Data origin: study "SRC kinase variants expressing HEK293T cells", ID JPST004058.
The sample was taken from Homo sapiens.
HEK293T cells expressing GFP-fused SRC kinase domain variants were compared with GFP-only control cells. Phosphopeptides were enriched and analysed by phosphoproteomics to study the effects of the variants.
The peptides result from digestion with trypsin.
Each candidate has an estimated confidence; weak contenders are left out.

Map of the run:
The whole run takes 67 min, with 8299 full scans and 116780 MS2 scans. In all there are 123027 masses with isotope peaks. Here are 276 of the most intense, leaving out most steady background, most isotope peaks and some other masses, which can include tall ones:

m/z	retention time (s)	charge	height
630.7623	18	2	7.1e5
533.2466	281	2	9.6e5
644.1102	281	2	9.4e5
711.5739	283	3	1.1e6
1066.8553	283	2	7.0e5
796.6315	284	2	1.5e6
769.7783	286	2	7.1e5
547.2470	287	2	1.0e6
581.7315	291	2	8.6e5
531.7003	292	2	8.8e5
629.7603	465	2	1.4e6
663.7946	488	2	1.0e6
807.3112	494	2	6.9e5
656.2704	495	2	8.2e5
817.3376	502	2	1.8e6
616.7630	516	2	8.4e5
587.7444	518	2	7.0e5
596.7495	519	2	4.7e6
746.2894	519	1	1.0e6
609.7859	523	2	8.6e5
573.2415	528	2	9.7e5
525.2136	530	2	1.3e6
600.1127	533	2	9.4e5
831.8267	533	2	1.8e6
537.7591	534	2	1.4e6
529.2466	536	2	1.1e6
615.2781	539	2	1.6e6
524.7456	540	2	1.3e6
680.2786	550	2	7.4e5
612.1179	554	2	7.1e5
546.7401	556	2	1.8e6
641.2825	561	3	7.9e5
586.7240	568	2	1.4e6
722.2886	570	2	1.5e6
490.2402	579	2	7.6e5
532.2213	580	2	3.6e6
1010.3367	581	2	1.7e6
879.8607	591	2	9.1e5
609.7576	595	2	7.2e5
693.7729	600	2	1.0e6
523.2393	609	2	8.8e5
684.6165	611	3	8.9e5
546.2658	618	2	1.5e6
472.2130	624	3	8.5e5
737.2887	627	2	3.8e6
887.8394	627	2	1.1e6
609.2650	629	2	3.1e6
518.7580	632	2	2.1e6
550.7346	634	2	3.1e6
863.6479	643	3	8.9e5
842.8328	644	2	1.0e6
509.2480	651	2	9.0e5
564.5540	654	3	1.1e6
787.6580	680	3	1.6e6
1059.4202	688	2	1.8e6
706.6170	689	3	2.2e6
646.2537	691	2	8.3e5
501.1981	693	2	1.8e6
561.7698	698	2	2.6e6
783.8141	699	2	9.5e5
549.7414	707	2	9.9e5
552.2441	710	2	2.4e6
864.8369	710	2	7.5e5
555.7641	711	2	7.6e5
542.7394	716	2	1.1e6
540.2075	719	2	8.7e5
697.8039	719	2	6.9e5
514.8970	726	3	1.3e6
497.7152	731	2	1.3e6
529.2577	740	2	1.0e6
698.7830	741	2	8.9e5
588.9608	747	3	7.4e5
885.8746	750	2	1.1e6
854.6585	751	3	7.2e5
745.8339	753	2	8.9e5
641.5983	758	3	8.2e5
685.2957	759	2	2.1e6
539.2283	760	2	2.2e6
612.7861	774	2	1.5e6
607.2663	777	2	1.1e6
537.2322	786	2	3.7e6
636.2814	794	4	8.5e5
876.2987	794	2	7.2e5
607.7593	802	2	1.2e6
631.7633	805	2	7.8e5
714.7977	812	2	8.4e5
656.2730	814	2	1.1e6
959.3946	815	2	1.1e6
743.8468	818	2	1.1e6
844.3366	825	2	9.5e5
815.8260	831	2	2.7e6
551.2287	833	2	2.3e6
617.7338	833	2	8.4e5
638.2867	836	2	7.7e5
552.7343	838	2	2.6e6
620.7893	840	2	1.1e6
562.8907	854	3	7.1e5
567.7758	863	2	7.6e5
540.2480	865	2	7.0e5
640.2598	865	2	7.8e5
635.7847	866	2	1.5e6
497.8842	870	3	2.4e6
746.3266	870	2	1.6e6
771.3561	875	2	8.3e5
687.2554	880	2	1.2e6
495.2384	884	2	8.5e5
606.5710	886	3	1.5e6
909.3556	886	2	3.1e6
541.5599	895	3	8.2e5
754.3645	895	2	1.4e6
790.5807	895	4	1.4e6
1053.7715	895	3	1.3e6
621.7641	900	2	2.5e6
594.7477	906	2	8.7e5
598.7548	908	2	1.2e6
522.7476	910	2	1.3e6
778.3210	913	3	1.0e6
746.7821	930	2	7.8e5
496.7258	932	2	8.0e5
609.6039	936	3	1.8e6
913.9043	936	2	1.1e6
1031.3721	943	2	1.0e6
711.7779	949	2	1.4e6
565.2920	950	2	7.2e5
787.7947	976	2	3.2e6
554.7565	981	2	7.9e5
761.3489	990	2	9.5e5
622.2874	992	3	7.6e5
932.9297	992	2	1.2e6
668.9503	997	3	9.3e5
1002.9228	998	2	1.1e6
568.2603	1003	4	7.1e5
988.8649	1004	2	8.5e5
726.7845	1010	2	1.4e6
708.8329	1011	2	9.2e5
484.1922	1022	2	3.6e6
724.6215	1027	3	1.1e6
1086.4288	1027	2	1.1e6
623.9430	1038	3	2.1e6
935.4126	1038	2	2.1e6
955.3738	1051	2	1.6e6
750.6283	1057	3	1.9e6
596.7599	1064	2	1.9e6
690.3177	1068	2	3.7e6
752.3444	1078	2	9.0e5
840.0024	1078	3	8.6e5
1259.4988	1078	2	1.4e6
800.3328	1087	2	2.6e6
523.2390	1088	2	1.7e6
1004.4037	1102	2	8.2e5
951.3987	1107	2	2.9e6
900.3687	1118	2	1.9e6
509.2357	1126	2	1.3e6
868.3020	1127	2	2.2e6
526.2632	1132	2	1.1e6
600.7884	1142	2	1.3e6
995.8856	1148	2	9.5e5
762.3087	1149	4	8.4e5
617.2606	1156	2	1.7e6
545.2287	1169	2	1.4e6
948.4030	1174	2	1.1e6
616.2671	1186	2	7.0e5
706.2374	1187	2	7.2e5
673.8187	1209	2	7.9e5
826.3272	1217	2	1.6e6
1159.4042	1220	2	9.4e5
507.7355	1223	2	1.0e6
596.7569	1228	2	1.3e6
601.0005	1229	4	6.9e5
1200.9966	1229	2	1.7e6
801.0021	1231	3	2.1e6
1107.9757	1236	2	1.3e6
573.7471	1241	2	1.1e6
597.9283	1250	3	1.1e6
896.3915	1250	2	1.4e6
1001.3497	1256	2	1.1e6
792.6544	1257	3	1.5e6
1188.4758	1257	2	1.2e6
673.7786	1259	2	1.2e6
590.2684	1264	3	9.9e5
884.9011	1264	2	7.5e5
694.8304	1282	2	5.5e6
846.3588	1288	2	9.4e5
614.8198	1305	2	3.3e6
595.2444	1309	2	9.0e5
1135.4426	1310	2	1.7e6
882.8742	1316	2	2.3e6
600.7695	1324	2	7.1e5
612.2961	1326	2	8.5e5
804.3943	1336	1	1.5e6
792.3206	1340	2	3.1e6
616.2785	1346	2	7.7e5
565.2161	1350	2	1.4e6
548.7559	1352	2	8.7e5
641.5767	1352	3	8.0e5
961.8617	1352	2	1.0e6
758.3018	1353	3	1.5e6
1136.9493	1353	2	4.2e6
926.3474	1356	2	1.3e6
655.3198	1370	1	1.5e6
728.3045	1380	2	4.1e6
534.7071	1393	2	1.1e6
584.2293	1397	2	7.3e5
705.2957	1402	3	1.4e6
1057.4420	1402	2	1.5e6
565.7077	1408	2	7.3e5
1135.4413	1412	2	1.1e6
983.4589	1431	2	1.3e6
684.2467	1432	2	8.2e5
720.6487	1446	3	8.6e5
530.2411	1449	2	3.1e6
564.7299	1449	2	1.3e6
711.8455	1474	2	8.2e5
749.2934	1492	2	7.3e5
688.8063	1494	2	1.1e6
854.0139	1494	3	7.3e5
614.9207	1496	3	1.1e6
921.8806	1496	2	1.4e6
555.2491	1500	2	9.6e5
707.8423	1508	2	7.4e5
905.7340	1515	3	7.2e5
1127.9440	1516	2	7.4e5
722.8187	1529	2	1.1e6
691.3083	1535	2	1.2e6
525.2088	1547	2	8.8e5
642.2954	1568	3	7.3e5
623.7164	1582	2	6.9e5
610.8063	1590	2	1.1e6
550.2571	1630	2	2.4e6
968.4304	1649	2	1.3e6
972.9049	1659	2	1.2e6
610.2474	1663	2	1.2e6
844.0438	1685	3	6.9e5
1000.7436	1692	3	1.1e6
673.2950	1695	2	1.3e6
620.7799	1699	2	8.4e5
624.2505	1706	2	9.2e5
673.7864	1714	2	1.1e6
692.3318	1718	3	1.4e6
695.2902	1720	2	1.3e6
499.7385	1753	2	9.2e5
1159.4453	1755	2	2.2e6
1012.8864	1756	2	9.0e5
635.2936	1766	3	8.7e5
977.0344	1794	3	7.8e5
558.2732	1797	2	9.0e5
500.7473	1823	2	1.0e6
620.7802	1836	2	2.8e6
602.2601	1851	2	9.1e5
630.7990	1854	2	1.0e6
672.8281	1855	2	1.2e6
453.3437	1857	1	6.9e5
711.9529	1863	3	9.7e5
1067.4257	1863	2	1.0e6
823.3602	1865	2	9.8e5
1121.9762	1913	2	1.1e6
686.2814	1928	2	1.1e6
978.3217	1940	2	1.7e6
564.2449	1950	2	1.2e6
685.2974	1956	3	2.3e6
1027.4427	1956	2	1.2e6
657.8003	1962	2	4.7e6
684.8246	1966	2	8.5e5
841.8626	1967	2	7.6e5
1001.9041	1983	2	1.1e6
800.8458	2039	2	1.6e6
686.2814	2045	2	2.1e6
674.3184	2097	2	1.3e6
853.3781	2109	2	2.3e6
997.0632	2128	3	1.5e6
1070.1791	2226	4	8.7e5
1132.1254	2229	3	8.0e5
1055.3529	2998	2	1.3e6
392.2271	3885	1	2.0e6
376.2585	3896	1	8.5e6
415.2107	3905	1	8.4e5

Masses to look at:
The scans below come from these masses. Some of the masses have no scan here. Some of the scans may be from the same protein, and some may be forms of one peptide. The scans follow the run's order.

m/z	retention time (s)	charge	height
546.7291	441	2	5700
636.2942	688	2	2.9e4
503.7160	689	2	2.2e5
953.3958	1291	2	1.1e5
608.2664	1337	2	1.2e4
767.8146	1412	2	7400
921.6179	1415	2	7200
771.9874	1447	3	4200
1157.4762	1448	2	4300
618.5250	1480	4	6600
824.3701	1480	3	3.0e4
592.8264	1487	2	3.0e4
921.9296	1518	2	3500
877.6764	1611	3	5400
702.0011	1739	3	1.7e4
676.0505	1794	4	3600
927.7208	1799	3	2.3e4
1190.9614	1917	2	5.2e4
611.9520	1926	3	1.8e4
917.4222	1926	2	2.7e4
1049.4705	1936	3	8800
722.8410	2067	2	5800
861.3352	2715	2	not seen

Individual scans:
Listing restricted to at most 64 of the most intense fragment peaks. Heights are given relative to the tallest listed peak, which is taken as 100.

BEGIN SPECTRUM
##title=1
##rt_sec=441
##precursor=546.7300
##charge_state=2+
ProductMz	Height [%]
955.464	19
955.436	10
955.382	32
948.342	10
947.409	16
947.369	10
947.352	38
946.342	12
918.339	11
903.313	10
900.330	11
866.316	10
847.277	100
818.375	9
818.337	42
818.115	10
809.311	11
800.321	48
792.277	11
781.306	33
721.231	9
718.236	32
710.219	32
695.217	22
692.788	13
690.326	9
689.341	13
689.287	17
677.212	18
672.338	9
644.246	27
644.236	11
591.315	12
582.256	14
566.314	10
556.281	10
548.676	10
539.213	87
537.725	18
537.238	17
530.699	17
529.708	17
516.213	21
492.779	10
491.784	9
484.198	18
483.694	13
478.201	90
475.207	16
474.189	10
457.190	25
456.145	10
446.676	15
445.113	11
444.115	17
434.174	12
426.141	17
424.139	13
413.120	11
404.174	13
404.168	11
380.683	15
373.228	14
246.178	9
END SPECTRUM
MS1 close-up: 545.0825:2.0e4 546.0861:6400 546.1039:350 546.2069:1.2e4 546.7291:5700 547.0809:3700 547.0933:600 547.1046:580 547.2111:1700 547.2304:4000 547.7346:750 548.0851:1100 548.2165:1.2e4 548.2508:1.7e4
Ions assigned: {"y2": 246.18, "b3": 404.17, "b6²⁺": 424.14, "internal EAY(ph)": 444.12, "b4-H2O": 457.19, "b4": 475.21, "y7²⁺": 478.20, "parent-H2O²⁺": 537.73, "y5": 689.29, "b5": 718.24, "y6-H2O": 800.32, "y6": 818.34, "b6": 847.28, "b7": 946.34, "y7": 955.38}
Suggested sequence: HHEAY(ph)EVK, probability 0.99
Source protein: Zinc finger protein 620 (ZNF620, Q6ZNG0)

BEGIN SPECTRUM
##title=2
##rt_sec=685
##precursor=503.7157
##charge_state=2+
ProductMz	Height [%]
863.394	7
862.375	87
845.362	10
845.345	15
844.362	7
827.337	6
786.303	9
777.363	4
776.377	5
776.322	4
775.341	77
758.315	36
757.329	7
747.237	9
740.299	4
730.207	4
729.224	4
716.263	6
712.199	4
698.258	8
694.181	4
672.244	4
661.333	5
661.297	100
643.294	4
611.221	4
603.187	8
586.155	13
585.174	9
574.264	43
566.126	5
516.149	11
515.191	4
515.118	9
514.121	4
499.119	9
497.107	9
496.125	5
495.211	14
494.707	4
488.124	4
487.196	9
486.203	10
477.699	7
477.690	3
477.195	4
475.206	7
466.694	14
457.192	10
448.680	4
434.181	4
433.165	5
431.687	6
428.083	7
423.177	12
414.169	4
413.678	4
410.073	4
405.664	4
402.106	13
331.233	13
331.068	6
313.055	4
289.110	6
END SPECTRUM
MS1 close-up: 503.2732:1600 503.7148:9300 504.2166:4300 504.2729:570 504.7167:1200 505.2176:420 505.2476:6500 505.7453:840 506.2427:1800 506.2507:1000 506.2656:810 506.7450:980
Ions assigned: {"internal SY(ph)": 331.07, "y3": 331.23, "internal SY(ph)A": 402.11, "y7-NH3²⁺": 423.18, "y7²⁺": 431.69, "b5": 433.17, "y8-NH3²⁺": 466.69, "y8²⁺": 475.21, "parent-H2O²⁺": 494.71, "internal SY(ph)AI": 515.19, "internal NSY(ph)A": 516.15, "y4": 574.26, "y5": 661.30, "b7-H2O": 729.22, "b7-NH3": 730.21, "b7": 747.24, "y6-H2O": 757.33, "y6-NH3": 758.32, "y6": 775.34, "y7-H2O": 844.36, "y7-NH3": 845.35, "y7": 862.38}
Suggested sequence: GSSNSY(ph)AIK, probability 0.99
Source protein: Small ribosomal subunit protein uS7 (RPS5, P46782)

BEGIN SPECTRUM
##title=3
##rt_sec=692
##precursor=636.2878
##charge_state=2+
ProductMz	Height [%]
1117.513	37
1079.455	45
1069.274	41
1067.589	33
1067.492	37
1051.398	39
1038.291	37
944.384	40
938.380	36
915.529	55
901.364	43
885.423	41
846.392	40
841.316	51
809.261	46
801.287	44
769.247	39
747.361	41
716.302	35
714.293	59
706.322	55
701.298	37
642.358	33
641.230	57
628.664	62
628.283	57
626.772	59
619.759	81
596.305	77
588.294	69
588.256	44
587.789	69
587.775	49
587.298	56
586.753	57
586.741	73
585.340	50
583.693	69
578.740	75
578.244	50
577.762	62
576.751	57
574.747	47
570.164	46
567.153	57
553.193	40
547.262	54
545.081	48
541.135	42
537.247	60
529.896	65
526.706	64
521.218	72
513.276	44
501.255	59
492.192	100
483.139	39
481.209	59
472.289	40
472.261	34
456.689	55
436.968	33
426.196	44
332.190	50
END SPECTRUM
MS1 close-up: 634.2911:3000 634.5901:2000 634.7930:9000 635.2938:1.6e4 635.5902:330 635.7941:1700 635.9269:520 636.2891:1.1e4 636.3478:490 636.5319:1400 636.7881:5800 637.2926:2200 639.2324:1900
Ions assigned: {"y3": 332.19, "y6": 585.34, "parent-H3PO4²⁺": 587.30, "y7": 642.36, "b7": 841.32, "b9-NH3": 1051.40}
Suggested sequence: KEEY(ph)GPGVQGK, probability 0.90
Source protein: Centrosomal protein POC5 (POC5, Q8NA72)

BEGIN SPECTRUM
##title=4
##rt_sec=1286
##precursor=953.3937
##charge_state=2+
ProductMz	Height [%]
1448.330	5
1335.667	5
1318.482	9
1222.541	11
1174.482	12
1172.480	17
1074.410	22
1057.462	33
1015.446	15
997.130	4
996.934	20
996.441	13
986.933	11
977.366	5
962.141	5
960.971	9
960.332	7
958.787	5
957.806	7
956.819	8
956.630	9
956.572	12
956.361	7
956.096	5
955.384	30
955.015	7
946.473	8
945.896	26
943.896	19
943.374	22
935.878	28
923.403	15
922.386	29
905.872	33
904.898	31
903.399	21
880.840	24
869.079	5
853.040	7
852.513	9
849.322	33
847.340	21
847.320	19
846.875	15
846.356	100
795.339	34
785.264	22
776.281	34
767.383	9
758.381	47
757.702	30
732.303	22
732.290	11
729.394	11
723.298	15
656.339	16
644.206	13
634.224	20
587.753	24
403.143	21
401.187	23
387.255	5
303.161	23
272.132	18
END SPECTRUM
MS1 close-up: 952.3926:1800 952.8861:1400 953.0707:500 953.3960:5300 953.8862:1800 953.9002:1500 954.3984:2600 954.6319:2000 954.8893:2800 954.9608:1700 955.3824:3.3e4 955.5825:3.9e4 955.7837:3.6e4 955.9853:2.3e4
Ions assigned: {"b12²⁺": 587.75, "y5": 732.29, "y13²⁺": 795.34, "y6": 847.32, "b9": 849.32, "y7-NH3": 943.37, "y8": 1057.46, "y9": 1172.48, "b12": 1174.48}
Suggested sequence: GGSDDSSKDPIDVNY(ph)EK, probability 0.90
Source protein: Poly [ADP-ribose] polymerase 1 (PARP1, P09874)

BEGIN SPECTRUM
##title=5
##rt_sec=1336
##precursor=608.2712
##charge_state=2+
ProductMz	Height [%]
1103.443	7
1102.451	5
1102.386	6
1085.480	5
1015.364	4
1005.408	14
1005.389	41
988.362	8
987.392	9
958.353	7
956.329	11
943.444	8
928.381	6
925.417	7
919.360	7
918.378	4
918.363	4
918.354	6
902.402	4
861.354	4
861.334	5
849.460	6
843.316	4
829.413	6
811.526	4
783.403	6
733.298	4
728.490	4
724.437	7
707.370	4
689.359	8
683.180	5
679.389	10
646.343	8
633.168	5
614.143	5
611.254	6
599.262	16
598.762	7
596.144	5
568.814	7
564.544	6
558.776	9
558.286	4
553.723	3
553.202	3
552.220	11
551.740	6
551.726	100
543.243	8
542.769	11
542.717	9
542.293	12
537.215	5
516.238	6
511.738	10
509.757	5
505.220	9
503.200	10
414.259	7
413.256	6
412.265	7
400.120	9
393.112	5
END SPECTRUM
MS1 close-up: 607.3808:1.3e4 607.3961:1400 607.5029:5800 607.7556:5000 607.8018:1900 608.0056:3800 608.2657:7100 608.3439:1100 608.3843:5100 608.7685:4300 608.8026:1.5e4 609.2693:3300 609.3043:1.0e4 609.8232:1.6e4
Ions assigned: {"y8²⁺": 503.20, "y9-H2O²⁺": 542.72, "y9²⁺": 551.73, "b6": 599.26, "y6-H2O": 843.32, "y6": 861.33, "y7": 918.36, "b8": 956.33, "y8-H2O": 987.39, "y8-NH3": 988.36, "y8": 1005.39, "y9": 1102.45}
Suggested sequence: LPSGEDY(ph)NLK, probability 0.99
Source protein: Protein SGT1 homolog (SUGT1, Q9Y2Z0)

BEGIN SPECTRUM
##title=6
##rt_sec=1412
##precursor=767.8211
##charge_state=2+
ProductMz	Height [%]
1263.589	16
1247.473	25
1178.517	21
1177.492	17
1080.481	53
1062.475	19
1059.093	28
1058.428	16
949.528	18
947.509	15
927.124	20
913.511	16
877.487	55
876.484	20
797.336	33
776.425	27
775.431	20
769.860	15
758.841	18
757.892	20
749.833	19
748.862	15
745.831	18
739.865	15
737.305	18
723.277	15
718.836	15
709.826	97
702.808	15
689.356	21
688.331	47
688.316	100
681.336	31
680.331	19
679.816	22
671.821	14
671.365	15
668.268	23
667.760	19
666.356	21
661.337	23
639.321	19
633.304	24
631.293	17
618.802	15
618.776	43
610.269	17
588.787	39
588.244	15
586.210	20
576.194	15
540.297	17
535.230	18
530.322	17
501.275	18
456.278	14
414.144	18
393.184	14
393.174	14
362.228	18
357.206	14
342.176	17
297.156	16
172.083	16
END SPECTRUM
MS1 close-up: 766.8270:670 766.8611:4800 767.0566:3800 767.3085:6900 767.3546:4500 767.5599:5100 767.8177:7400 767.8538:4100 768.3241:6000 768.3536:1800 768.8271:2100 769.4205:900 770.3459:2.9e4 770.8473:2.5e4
Ions assigned: {"y3": 393.18, "y12-H3PO4²⁺": 618.78, "y12²⁺": 667.76, "y12²⁺ M+1": 668.27, "parent-H3PO4²⁺": 718.84, "y7": 797.34, "y10-H2O": 1062.48, "y10": 1080.48, "y11": 1247.47}
Suggested sequence: SISS(ph)PSVSSETMDK, probability 0.55
Source protein: E3 SUMO-protein ligase RanBP2 (RANBP2, P49792), if the peptide is right

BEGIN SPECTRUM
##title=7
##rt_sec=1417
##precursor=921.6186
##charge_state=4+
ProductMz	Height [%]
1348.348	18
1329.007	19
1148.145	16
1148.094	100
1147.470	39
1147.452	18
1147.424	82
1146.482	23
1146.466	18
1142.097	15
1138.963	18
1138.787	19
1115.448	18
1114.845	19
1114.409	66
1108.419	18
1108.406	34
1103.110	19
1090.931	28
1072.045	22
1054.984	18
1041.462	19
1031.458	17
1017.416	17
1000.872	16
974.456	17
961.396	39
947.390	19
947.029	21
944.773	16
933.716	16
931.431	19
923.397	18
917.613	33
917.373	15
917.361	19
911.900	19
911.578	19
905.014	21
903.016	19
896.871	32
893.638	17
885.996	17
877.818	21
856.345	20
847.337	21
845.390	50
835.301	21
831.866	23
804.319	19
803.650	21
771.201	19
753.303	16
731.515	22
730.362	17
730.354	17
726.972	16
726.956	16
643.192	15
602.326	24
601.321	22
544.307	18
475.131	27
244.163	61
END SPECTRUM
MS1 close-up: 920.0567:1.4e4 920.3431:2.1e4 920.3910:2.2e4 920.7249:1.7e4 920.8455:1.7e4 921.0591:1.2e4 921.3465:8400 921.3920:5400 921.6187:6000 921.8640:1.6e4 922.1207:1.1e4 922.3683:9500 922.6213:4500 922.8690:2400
Ions assigned: {"y2": 244.16, "internal DDED": 475.13, "y5": 601.32, "b18³⁺": 726.96, "y6": 730.36, "y13²⁺": 753.30, "b20³⁺": 803.65, "b14²⁺": 831.87, "y7": 845.39, "b16-H3PO4²⁺": 911.90, "parent-NH3⁴⁺": 917.36, "parent-NH3⁴⁺ M+1": 917.61, "b8": 931.43, "b24³⁺": 947.03, "y9": 1031.46, "b28³⁺": 1114.41, "y10": 1146.48, "b29³⁺": 1147.42, "b19²⁺": 1147.45}
Suggested sequence: KGPPT(ph)QELDRDSEEEEEEDDEDGEDEEEVPK, probability 0.70; KGPPTQELDRDS(ph)EEEEEEDDEDGEDEEEVPK, probability 0.20
Source protein: Genetic suppressor element 1 (GSE1, Q14687)

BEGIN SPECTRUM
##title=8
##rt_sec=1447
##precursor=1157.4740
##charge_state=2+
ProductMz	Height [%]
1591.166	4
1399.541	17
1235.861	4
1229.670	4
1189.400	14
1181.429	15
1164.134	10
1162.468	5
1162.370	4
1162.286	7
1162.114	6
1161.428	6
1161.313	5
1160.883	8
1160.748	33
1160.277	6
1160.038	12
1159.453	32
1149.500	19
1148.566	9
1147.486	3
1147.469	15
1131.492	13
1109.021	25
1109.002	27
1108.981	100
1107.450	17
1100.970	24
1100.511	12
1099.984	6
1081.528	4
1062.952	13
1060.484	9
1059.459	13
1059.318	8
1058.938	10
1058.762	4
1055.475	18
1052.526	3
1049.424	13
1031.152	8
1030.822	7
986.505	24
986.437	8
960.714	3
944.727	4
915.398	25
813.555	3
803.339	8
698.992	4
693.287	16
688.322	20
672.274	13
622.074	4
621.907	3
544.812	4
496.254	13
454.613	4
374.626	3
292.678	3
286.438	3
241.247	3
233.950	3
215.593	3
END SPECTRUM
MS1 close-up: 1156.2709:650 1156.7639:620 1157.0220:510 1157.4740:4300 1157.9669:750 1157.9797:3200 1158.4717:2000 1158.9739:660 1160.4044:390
Ions assigned: {"y5": 693.29, "b8": 915.40, "b9": 986.44, "b10-H2O": 1081.53, "y11": 1399.54}
Suggested sequence: KAEDIENDALS(ph)PEEQEEC(cam)K, probability 0.60
Source protein: E3 SUMO-protein ligase RanBP2 (RANBP2, P49792), if the peptide is right

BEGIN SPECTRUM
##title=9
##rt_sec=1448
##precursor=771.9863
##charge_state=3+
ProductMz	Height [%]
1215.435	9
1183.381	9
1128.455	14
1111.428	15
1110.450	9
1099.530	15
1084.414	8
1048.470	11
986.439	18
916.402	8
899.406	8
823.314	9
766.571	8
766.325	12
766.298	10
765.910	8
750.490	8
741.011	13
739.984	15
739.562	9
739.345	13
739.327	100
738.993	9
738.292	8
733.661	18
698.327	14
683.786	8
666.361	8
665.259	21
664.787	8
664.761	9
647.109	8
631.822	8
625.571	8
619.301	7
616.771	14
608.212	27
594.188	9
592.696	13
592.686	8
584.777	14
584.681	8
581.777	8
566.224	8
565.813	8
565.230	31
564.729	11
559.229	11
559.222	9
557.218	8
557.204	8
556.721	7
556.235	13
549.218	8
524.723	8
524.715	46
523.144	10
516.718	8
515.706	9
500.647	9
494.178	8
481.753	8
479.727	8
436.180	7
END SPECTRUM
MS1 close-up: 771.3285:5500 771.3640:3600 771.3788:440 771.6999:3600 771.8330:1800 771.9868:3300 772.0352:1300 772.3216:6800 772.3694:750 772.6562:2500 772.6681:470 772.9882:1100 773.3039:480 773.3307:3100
Ions assigned: {"y3": 436.18, "y8-H2O²⁺": 515.71, "internal S(ph)PEE": 523.14, "y8²⁺": 524.72, "y9-H3PO4²⁺": 559.23, "y4": 565.23, "b11-H3PO4²⁺": 584.78, "y9²⁺": 608.21, "y10²⁺": 664.76, "b13-NH3²⁺": 738.29, "parent-H3PO4³⁺": 739.33, "parent-NH3³⁺": 766.30, "b9": 986.44, "b18²⁺": 1084.41, "b10": 1099.53, "y9": 1215.44}
Suggested sequence: KAEDIENDALS(ph)PEEQEEC(cam)K, probability 0.90
Source protein: E3 SUMO-protein ligase RanBP2 (RANBP2, P49792)

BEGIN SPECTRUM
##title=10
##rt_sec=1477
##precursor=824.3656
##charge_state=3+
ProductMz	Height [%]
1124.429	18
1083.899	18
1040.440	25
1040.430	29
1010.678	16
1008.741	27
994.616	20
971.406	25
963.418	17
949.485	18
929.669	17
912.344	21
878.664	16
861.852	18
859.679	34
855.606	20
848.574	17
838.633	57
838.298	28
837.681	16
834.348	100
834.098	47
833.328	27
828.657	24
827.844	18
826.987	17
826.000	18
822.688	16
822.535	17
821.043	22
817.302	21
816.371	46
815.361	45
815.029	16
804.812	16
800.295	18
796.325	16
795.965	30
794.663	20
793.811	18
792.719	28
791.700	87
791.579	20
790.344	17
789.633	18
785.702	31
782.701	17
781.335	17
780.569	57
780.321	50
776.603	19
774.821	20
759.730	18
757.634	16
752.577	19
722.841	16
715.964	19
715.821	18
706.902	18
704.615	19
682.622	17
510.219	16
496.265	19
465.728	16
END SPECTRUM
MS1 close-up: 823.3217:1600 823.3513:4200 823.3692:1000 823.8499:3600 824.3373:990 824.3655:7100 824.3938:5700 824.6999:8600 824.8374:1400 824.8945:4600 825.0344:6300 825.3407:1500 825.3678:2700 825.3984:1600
Ions assigned: no assignments
Suggested sequence: no confident match

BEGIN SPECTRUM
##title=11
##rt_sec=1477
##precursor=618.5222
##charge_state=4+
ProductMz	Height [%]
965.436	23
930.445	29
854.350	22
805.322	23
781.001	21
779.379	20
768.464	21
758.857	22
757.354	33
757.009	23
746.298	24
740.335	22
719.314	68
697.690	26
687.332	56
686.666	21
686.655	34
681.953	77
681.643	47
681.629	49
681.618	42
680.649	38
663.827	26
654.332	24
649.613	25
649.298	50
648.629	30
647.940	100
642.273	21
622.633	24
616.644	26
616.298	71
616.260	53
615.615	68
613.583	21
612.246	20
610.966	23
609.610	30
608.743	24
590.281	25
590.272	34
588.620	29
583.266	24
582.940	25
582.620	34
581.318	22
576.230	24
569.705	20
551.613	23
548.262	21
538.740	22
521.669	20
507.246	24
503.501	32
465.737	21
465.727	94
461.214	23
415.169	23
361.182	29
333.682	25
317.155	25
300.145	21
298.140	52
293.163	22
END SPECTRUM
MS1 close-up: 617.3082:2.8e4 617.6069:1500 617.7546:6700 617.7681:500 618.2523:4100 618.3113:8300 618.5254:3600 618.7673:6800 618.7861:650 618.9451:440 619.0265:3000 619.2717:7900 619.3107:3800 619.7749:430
Ions assigned: {"b3-H3PO4": 298.14, "y4": 461.21, "y8²⁺": 465.73, "y9-H3PO4²⁺": 507.25, "y8": 930.45}
Suggested sequence: DS(ph)LITPHVSRSST(ph)PRESPC(cam)GK, probability 0.15; DSLITPHVS(ph)RSST(ph)PRESPC(cam)GK, probability 0.10; DSLIT(ph)PHVSRSST(ph)PRESPC(cam)GK, probability 0.10; DSLITPHVSRS(ph)ST(ph)PRESPC(cam)GK, probability 0.05
Source protein: E3 SUMO-protein ligase RanBP2 (RANBP2, P49792) (or a close relative), if the peptide is right

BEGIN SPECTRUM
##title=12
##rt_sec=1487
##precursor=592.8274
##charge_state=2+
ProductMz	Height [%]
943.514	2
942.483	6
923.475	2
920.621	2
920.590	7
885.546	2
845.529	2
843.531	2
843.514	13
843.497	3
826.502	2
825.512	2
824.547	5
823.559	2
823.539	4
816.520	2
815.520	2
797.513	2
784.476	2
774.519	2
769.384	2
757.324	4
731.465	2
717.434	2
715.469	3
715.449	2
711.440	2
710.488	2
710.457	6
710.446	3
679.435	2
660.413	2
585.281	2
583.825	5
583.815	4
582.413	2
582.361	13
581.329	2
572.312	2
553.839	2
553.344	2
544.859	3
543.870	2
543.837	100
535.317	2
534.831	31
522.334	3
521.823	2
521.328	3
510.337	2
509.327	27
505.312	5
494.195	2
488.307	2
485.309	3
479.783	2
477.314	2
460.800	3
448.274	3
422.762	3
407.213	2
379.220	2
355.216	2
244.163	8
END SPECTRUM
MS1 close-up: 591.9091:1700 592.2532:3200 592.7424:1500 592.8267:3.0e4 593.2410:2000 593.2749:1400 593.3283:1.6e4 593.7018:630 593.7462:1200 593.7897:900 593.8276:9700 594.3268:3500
Ions assigned: no assignments
Suggested sequence: no peptide assigned

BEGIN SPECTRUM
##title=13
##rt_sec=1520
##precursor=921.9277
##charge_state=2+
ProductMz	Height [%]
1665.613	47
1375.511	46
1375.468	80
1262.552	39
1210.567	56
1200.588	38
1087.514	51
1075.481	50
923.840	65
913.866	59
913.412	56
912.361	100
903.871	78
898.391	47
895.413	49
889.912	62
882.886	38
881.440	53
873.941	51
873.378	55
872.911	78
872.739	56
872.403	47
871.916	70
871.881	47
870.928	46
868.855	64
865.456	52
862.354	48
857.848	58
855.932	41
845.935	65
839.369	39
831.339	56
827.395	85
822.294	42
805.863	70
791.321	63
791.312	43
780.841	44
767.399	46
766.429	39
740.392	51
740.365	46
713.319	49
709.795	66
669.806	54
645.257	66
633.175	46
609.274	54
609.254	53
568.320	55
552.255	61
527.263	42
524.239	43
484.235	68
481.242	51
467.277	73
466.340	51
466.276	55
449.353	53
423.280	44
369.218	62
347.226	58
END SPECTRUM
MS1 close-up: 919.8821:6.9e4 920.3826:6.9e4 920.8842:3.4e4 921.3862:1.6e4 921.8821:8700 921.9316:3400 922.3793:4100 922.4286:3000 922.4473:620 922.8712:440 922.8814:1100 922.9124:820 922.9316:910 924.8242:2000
Ions assigned: {"y3": 347.23, "b7-NH3": 740.37, "b8-NH3": 827.40, "y8": 898.39, "parent-NH3²⁺": 913.41, "b12-H2O": 1262.55}
Suggested sequence: QNQTTAISTPAS(ph)SEISK, probability 0.20; QNQTTAISTPASS(ph)EISK, probability 0.15; QNQTTAISTPASSEIS(ph)K, probability 0.10; QNQTT(ph)AISTPASSEISK, probability 0.05
Source protein: E3 SUMO-protein ligase RanBP2 (RANBP2, P49792), if the peptide is right

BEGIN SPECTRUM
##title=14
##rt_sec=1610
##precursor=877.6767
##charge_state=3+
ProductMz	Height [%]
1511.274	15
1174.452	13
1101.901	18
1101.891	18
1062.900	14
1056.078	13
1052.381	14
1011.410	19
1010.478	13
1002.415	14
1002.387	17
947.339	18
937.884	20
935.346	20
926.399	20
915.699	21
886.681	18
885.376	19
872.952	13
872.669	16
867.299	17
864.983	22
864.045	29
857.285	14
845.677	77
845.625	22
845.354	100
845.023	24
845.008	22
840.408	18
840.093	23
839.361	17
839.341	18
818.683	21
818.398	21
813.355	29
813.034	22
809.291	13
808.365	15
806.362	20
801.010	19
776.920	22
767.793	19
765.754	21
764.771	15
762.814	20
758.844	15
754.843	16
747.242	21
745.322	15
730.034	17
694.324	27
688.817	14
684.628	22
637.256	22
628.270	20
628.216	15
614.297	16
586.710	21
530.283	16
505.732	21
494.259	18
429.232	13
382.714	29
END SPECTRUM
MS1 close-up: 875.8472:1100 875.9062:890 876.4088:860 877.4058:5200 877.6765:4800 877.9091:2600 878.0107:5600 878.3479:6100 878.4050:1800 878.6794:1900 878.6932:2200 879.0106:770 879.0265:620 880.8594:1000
Ions assigned: no assignments
Suggested sequence: no peptide assigned

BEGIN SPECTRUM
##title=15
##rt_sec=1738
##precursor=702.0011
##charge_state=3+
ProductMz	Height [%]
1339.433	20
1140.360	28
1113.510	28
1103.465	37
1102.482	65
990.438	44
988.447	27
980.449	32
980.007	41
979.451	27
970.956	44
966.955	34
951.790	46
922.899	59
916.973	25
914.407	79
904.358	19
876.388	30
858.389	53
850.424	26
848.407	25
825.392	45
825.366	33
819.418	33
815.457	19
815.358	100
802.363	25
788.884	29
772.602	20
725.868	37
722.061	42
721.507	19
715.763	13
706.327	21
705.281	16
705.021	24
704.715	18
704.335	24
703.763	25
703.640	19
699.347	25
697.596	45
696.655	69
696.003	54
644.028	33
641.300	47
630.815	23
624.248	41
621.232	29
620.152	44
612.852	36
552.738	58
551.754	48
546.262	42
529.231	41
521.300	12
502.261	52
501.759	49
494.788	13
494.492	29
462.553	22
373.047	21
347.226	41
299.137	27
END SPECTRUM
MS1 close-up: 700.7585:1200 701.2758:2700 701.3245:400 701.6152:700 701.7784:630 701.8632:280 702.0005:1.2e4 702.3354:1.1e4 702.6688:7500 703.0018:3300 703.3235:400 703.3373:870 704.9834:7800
Ions assigned: {"b8²⁺": 501.76, "b8²⁺ M+1": 502.26, "b4": 529.23, "y9²⁺": 551.75, "parent-H2O³⁺": 696.00, "b6": 699.35, "b13²⁺": 815.36, "y7-H2O": 858.39, "y7": 876.39, "b15²⁺": 922.90, "b16²⁺": 979.45, "y9": 1102.48}
Suggested sequence: NREELGFRPEY(ph)SASQLK, probability 0.90
Source protein: Poly [ADP-ribose] polymerase 1 (PARP1, P09874)

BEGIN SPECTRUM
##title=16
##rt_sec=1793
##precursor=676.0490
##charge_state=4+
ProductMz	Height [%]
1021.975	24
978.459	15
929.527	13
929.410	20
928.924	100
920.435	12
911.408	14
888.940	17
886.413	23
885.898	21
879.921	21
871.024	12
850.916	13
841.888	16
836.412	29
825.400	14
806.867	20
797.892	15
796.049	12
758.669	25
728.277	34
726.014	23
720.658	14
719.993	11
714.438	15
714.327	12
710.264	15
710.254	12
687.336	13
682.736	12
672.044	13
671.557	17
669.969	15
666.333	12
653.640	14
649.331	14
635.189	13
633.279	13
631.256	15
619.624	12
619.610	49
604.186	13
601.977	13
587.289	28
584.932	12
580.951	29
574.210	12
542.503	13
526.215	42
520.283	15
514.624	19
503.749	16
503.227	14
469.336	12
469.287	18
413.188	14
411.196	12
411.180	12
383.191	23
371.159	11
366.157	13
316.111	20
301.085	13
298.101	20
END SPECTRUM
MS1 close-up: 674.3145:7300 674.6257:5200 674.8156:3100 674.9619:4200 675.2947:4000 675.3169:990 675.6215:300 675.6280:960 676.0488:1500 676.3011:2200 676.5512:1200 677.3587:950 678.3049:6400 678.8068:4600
Ions assigned: {"b3-H2O": 298.10, "b3": 316.11, "b4-H2O": 411.18, "b5-H2O": 526.22, "y17³⁺": 619.61, "y5": 666.33, "parent-H2O⁴⁺": 671.56, "y20³⁺": 719.99, "b7-H2O": 728.28, "y16-H3PO4²⁺": 836.41, "y15²⁺": 841.89, "y17-H3PO4²⁺": 879.92, "y17²⁺": 928.92, "y18²⁺": 978.46, "y19²⁺": 1021.98}
Suggested sequence: EDALDDSVSSSSVHAS(ph)PLASS(ph)PVRK, probability 0.55; EDALDDSVSSSSVHASPLAS(ph)S(ph)PVRK, probability 0.15; EDALDDSVSSSS(ph)VHASPLASS(ph)PVRK, probability 0.05
Source protein: E3 SUMO-protein ligase RanBP2 (RANBP2, P49792) (or a close relative), if the peptide is right

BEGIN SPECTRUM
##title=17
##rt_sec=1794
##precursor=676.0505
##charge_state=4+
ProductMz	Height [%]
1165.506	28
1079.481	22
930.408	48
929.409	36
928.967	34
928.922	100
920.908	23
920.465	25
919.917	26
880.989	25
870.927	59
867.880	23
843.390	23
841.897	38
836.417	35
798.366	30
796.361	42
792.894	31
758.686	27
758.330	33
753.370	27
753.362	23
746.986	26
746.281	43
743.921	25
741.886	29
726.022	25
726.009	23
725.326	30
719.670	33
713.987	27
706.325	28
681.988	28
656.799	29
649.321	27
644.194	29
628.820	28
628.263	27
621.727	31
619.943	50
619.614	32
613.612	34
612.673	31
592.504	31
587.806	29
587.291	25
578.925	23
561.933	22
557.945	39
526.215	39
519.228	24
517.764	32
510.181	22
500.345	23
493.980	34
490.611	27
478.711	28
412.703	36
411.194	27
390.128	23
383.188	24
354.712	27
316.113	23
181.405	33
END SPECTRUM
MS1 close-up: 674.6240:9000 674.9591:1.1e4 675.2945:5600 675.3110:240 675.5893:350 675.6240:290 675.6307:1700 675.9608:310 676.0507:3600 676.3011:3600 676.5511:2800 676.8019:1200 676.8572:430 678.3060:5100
Ions assigned: {"b3": 316.11, "internal SSVH": 411.19, "y7²⁺": 412.70, "b5-H2O": 526.22, "y11-H3PO4²⁺": 587.81, "y17³⁺": 619.61, "y17³⁺ M+1": 619.94, "b7": 746.28, "y6": 753.36, "y21³⁺": 758.33, "y15-H3PO4²⁺": 792.89, "y14²⁺": 798.37, "y16-H3PO4²⁺": 836.42, "y17-H2O²⁺": 919.92, "y8-NH3": 920.47, "y17²⁺": 928.92, "y20²⁺": 1079.48}
Suggested sequence: EDALDDSVSSSSVHAS(ph)PLASS(ph)PVRK, probability 0.60; EDALDDSVSSSSVHAS(ph)PLAS(ph)SPVRK, probability 0.30
Source protein: E3 SUMO-protein ligase RanBP2 (RANBP2, P49792) (or a close relative)

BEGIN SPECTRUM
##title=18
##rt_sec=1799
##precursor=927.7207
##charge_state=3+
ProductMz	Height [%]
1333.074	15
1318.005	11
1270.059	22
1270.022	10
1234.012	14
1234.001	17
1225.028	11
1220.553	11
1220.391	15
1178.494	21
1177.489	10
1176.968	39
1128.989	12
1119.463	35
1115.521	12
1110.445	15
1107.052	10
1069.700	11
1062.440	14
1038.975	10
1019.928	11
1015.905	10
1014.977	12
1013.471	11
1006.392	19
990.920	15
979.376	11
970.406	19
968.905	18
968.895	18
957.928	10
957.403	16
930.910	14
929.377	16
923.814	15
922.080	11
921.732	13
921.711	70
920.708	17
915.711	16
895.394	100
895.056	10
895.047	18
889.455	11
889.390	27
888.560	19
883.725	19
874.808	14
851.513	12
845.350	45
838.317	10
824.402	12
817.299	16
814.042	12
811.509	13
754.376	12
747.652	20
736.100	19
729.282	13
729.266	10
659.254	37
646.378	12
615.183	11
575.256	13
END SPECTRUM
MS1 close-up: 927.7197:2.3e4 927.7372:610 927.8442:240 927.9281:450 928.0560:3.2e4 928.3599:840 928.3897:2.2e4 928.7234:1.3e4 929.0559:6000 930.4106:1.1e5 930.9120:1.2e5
Ions assigned: no assignments
Suggested sequence: unidentified

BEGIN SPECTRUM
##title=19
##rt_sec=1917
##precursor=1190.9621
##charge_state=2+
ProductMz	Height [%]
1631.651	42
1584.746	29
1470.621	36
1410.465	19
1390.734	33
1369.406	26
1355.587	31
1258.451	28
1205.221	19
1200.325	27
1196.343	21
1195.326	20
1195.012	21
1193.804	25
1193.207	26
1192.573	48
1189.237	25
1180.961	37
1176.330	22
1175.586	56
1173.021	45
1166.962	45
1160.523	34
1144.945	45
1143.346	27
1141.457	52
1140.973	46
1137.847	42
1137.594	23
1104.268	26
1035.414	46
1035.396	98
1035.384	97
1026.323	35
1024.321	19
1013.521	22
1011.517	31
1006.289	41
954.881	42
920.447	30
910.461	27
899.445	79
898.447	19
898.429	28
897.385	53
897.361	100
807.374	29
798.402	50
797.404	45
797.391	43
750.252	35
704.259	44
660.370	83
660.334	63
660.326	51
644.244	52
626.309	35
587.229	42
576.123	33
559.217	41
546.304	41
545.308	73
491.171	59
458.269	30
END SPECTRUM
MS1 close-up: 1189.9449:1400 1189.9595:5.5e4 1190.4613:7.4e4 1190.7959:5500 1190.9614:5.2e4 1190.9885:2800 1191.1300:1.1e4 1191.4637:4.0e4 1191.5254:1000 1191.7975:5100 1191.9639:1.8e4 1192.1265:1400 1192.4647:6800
Ions assigned: no assignments
Suggested sequence: unknown

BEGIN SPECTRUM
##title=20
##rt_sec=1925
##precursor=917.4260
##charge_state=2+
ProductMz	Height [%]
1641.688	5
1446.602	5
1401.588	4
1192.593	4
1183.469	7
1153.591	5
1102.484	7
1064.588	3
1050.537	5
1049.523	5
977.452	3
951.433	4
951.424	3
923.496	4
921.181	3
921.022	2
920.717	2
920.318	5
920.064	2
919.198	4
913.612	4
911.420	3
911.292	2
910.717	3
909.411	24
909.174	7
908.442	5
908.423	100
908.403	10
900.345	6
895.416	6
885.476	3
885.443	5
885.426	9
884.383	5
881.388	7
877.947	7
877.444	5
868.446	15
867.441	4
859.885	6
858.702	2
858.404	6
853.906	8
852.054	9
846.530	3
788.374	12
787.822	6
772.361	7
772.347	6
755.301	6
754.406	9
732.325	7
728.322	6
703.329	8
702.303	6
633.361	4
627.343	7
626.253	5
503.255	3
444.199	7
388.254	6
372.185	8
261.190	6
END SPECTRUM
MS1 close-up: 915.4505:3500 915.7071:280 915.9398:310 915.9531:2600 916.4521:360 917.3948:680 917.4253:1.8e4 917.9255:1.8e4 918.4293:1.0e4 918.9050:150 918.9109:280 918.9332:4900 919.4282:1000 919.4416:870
Ions assigned: {"y3": 388.25, "y6": 633.36, "y11²⁺": 703.33, "b13²⁺": 787.82, "y13²⁺": 788.37, "parent-H3PO4²⁺": 868.45, "parent-H2O²⁺": 908.42, "y9": 1102.48, "b9-H2O": 1183.47, "b12": 1446.60}
Suggested sequence: EELGFRPEY(ph)SASQLK, probability 0.90
Source protein: Poly [ADP-ribose] polymerase 1 (PARP1, P09874)

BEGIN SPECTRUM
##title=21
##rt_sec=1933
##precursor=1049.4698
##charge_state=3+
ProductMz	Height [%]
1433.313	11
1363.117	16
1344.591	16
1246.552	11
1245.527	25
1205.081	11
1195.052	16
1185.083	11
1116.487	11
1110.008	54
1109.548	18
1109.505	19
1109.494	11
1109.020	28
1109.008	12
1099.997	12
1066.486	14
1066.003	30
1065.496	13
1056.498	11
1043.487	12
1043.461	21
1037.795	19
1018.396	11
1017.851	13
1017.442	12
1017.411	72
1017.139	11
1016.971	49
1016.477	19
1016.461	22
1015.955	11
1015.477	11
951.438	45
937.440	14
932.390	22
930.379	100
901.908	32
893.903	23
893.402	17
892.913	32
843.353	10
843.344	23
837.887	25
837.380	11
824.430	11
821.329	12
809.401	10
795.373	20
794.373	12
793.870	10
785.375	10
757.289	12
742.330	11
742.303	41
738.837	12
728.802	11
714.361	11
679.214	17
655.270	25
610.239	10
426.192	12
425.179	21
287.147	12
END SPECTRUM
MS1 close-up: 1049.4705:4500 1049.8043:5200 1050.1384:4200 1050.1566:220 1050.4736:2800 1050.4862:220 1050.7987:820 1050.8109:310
Ions assigned: {"y3": 425.18, "y5": 655.27, "y13-NH3²⁺": 728.80, "y6": 742.30, "b15²⁺": 793.87, "b15²⁺ M+1": 794.37, "b7-H2O": 824.43, "b16²⁺": 837.38, "y7": 843.35, "b17-NH3²⁺": 893.40, "b17-NH3²⁺ M+1": 893.90, "b17²⁺": 901.91, "y8": 930.38, "b18²⁺": 951.44, "b19²⁺": 1015.96, "b19²⁺ M+1": 1016.46, "b19²⁺ M+2": 1016.97, "y9": 1017.41, "parent-H2O³⁺": 1043.46, "b20-H2O²⁺": 1056.50, "b20²⁺": 1065.50, "b20²⁺ M+1": 1066.00, "b21-H2O²⁺": 1100.00, "b21²⁺": 1109.01, "b21²⁺ M+1": 1109.51, "y10": 1116.49, "y11": 1245.53, "b24²⁺": 1246.55, "y12": 1344.59}
Suggested sequence: ERTDVIQGDDVADATSEVEVSSTSETT(ph)PK, probability 0.85
Source protein: E3 SUMO-protein ligase RanBP2 (RANBP2, P49792)

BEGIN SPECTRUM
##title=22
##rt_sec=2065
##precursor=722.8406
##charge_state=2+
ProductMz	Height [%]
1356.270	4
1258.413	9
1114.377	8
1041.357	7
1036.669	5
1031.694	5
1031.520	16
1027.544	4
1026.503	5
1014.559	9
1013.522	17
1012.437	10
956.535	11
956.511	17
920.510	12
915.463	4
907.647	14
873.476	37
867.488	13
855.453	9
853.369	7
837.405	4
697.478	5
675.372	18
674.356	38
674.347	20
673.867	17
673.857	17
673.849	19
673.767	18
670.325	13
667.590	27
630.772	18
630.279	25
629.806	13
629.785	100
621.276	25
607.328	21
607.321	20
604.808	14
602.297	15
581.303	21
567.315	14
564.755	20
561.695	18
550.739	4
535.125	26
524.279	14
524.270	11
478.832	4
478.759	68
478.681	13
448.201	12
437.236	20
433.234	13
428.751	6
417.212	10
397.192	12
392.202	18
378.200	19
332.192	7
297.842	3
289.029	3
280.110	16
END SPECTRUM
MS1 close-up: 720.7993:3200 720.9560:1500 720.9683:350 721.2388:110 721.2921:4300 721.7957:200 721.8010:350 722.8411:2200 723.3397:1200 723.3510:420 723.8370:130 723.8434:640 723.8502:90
Ions assigned: {"y3": 332.19, "y4": 433.23, "y8²⁺": 437.24, "y9-H3PO4²⁺": 478.76, "y11-NH3²⁺": 621.28, "y11²⁺": 629.79, "y12-H2O²⁺": 670.33, "parent-H3PO4²⁺": 673.85, "parent-H3PO4²⁺ M+1": 674.35, "y6": 675.37, "y8-H2O": 855.45, "y8": 873.48, "y9-H3PO4": 956.51, "b9": 1012.44, "y10-H3PO4": 1013.52}
Suggested sequence: SVFGT(ph)PTLETANK, probability 0.95; S(ph)VFGTPTLETANK, probability 0.05
Source protein: E3 SUMO-protein ligase RanBP2 (RANBP2, P49792)

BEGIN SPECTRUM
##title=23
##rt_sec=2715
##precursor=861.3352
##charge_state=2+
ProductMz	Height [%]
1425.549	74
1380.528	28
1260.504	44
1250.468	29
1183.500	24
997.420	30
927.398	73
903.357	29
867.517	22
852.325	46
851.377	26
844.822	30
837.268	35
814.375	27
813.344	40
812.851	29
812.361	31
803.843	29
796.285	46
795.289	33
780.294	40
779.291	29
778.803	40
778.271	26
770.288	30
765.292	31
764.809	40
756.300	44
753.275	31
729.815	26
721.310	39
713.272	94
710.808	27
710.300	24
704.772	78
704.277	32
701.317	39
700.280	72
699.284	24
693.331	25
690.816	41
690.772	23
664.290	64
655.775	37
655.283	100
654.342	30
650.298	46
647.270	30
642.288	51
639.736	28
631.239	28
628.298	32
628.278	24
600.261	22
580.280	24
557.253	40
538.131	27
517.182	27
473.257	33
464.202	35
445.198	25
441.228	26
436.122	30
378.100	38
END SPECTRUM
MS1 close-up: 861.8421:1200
Ions assigned: {"b4": 441.23, "b8²⁺": 464.20, "y5": 628.28, "b11-NH3²⁺": 631.24, "b11²⁺": 639.74, "b12-H3PO4²⁺": 664.29, "b12-H2O²⁺": 704.28, "b12-NH3²⁺": 704.77, "y12-H3PO4²⁺": 710.30, "y12-H3PO4²⁺ M+1": 710.81, "b12²⁺": 713.27, "b13-H3PO4²⁺": 729.82, "b13-NH3²⁺": 770.29, "b13²⁺": 778.80, "y13-NH3²⁺": 779.29, "y6": 795.29, "parent-H3PO4²⁺": 812.36, "b7": 813.34, "parent-H2O²⁺": 852.33, "b8": 927.40, "y11": 1380.53, "b12": 1425.55}
Suggested sequence: FGHVDQENS(ph)PSFMF, probability 0.98
Source protein: E3 SUMO-protein ligase RanBP2 (RANBP2, P49792)

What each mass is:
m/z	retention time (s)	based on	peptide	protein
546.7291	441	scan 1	HHEAY(ph)EVK	ZNF620
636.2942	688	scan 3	KEEY(ph)GPGVQGK	POC5
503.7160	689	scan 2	GSSNSY(ph)AIK	RPS5
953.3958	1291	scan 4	GGSDDSSKDPIDVNY(ph)EK	PARP1
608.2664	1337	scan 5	LPSGEDY(ph)NLK	SUGT1
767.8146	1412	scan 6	SISS(ph)PSVSSETMDK (uncertain)	RANBP2, if the peptide is right
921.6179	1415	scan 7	KGPPT(ph)QELDRDSEEEEEEDDEDGEDEEEVPK (site uncertain)	GSE1
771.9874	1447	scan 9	KAEDIENDALS(ph)PEEQEEC(cam)K	RANBP2
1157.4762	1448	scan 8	KAEDIENDALS(ph)PEEQEEC(cam)K (uncertain)	RANBP2, if the peptide is right
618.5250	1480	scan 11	DS(ph)LITPHVSRSST(ph)PRESPC(cam)GK (only a guess)	RANBP2 (or a close relative), if the peptide is right
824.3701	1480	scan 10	unknown	-
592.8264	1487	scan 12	unknown	-
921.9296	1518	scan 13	QNQTTAISTPAS(ph)SEISK (only a guess)	RANBP2, if the peptide is right
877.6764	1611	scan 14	unknown	-
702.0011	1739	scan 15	NREELGFRPEY(ph)SASQLK	PARP1
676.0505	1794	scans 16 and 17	EDALDDSVSSSSVHAS(ph)PLASS(ph)PVRK (site uncertain)	RANBP2 (or a close relative)
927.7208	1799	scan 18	unknown	-
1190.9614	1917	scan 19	unknown	-
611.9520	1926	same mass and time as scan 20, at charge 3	EELGFRPEY(ph)SASQLK	PARP1
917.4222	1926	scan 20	EELGFRPEY(ph)SASQLK	PARP1
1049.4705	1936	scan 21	ERTDVIQGDDVADATSEVEVSSTSETT(ph)PK	RANBP2
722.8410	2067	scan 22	SVFGT(ph)PTLETANK (site uncertain)	RANBP2
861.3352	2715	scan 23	FGHVDQENS(ph)PSFMF	RANBP2

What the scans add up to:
- Scans 4, 15 and 20: 3 peptides of Poly [ADP-ribose] polymerase 1 (PARP1, P09874). These scans cover residues 166-182 and 780-796 of its 1014 residues.
- Scans 9, 17, 21, 22 and 23: 5 peptides of E3 SUMO-protein ligase RanBP2 (RANBP2, P49792). These scans cover residues 690-708, 1140-1152, 1861-1874, 2231-2255 and 2478-2506 of its 3224 residues. 1 of the peptides could also come from a close relative. Scans 6, 8, 11, 13 and 16 may belong here too.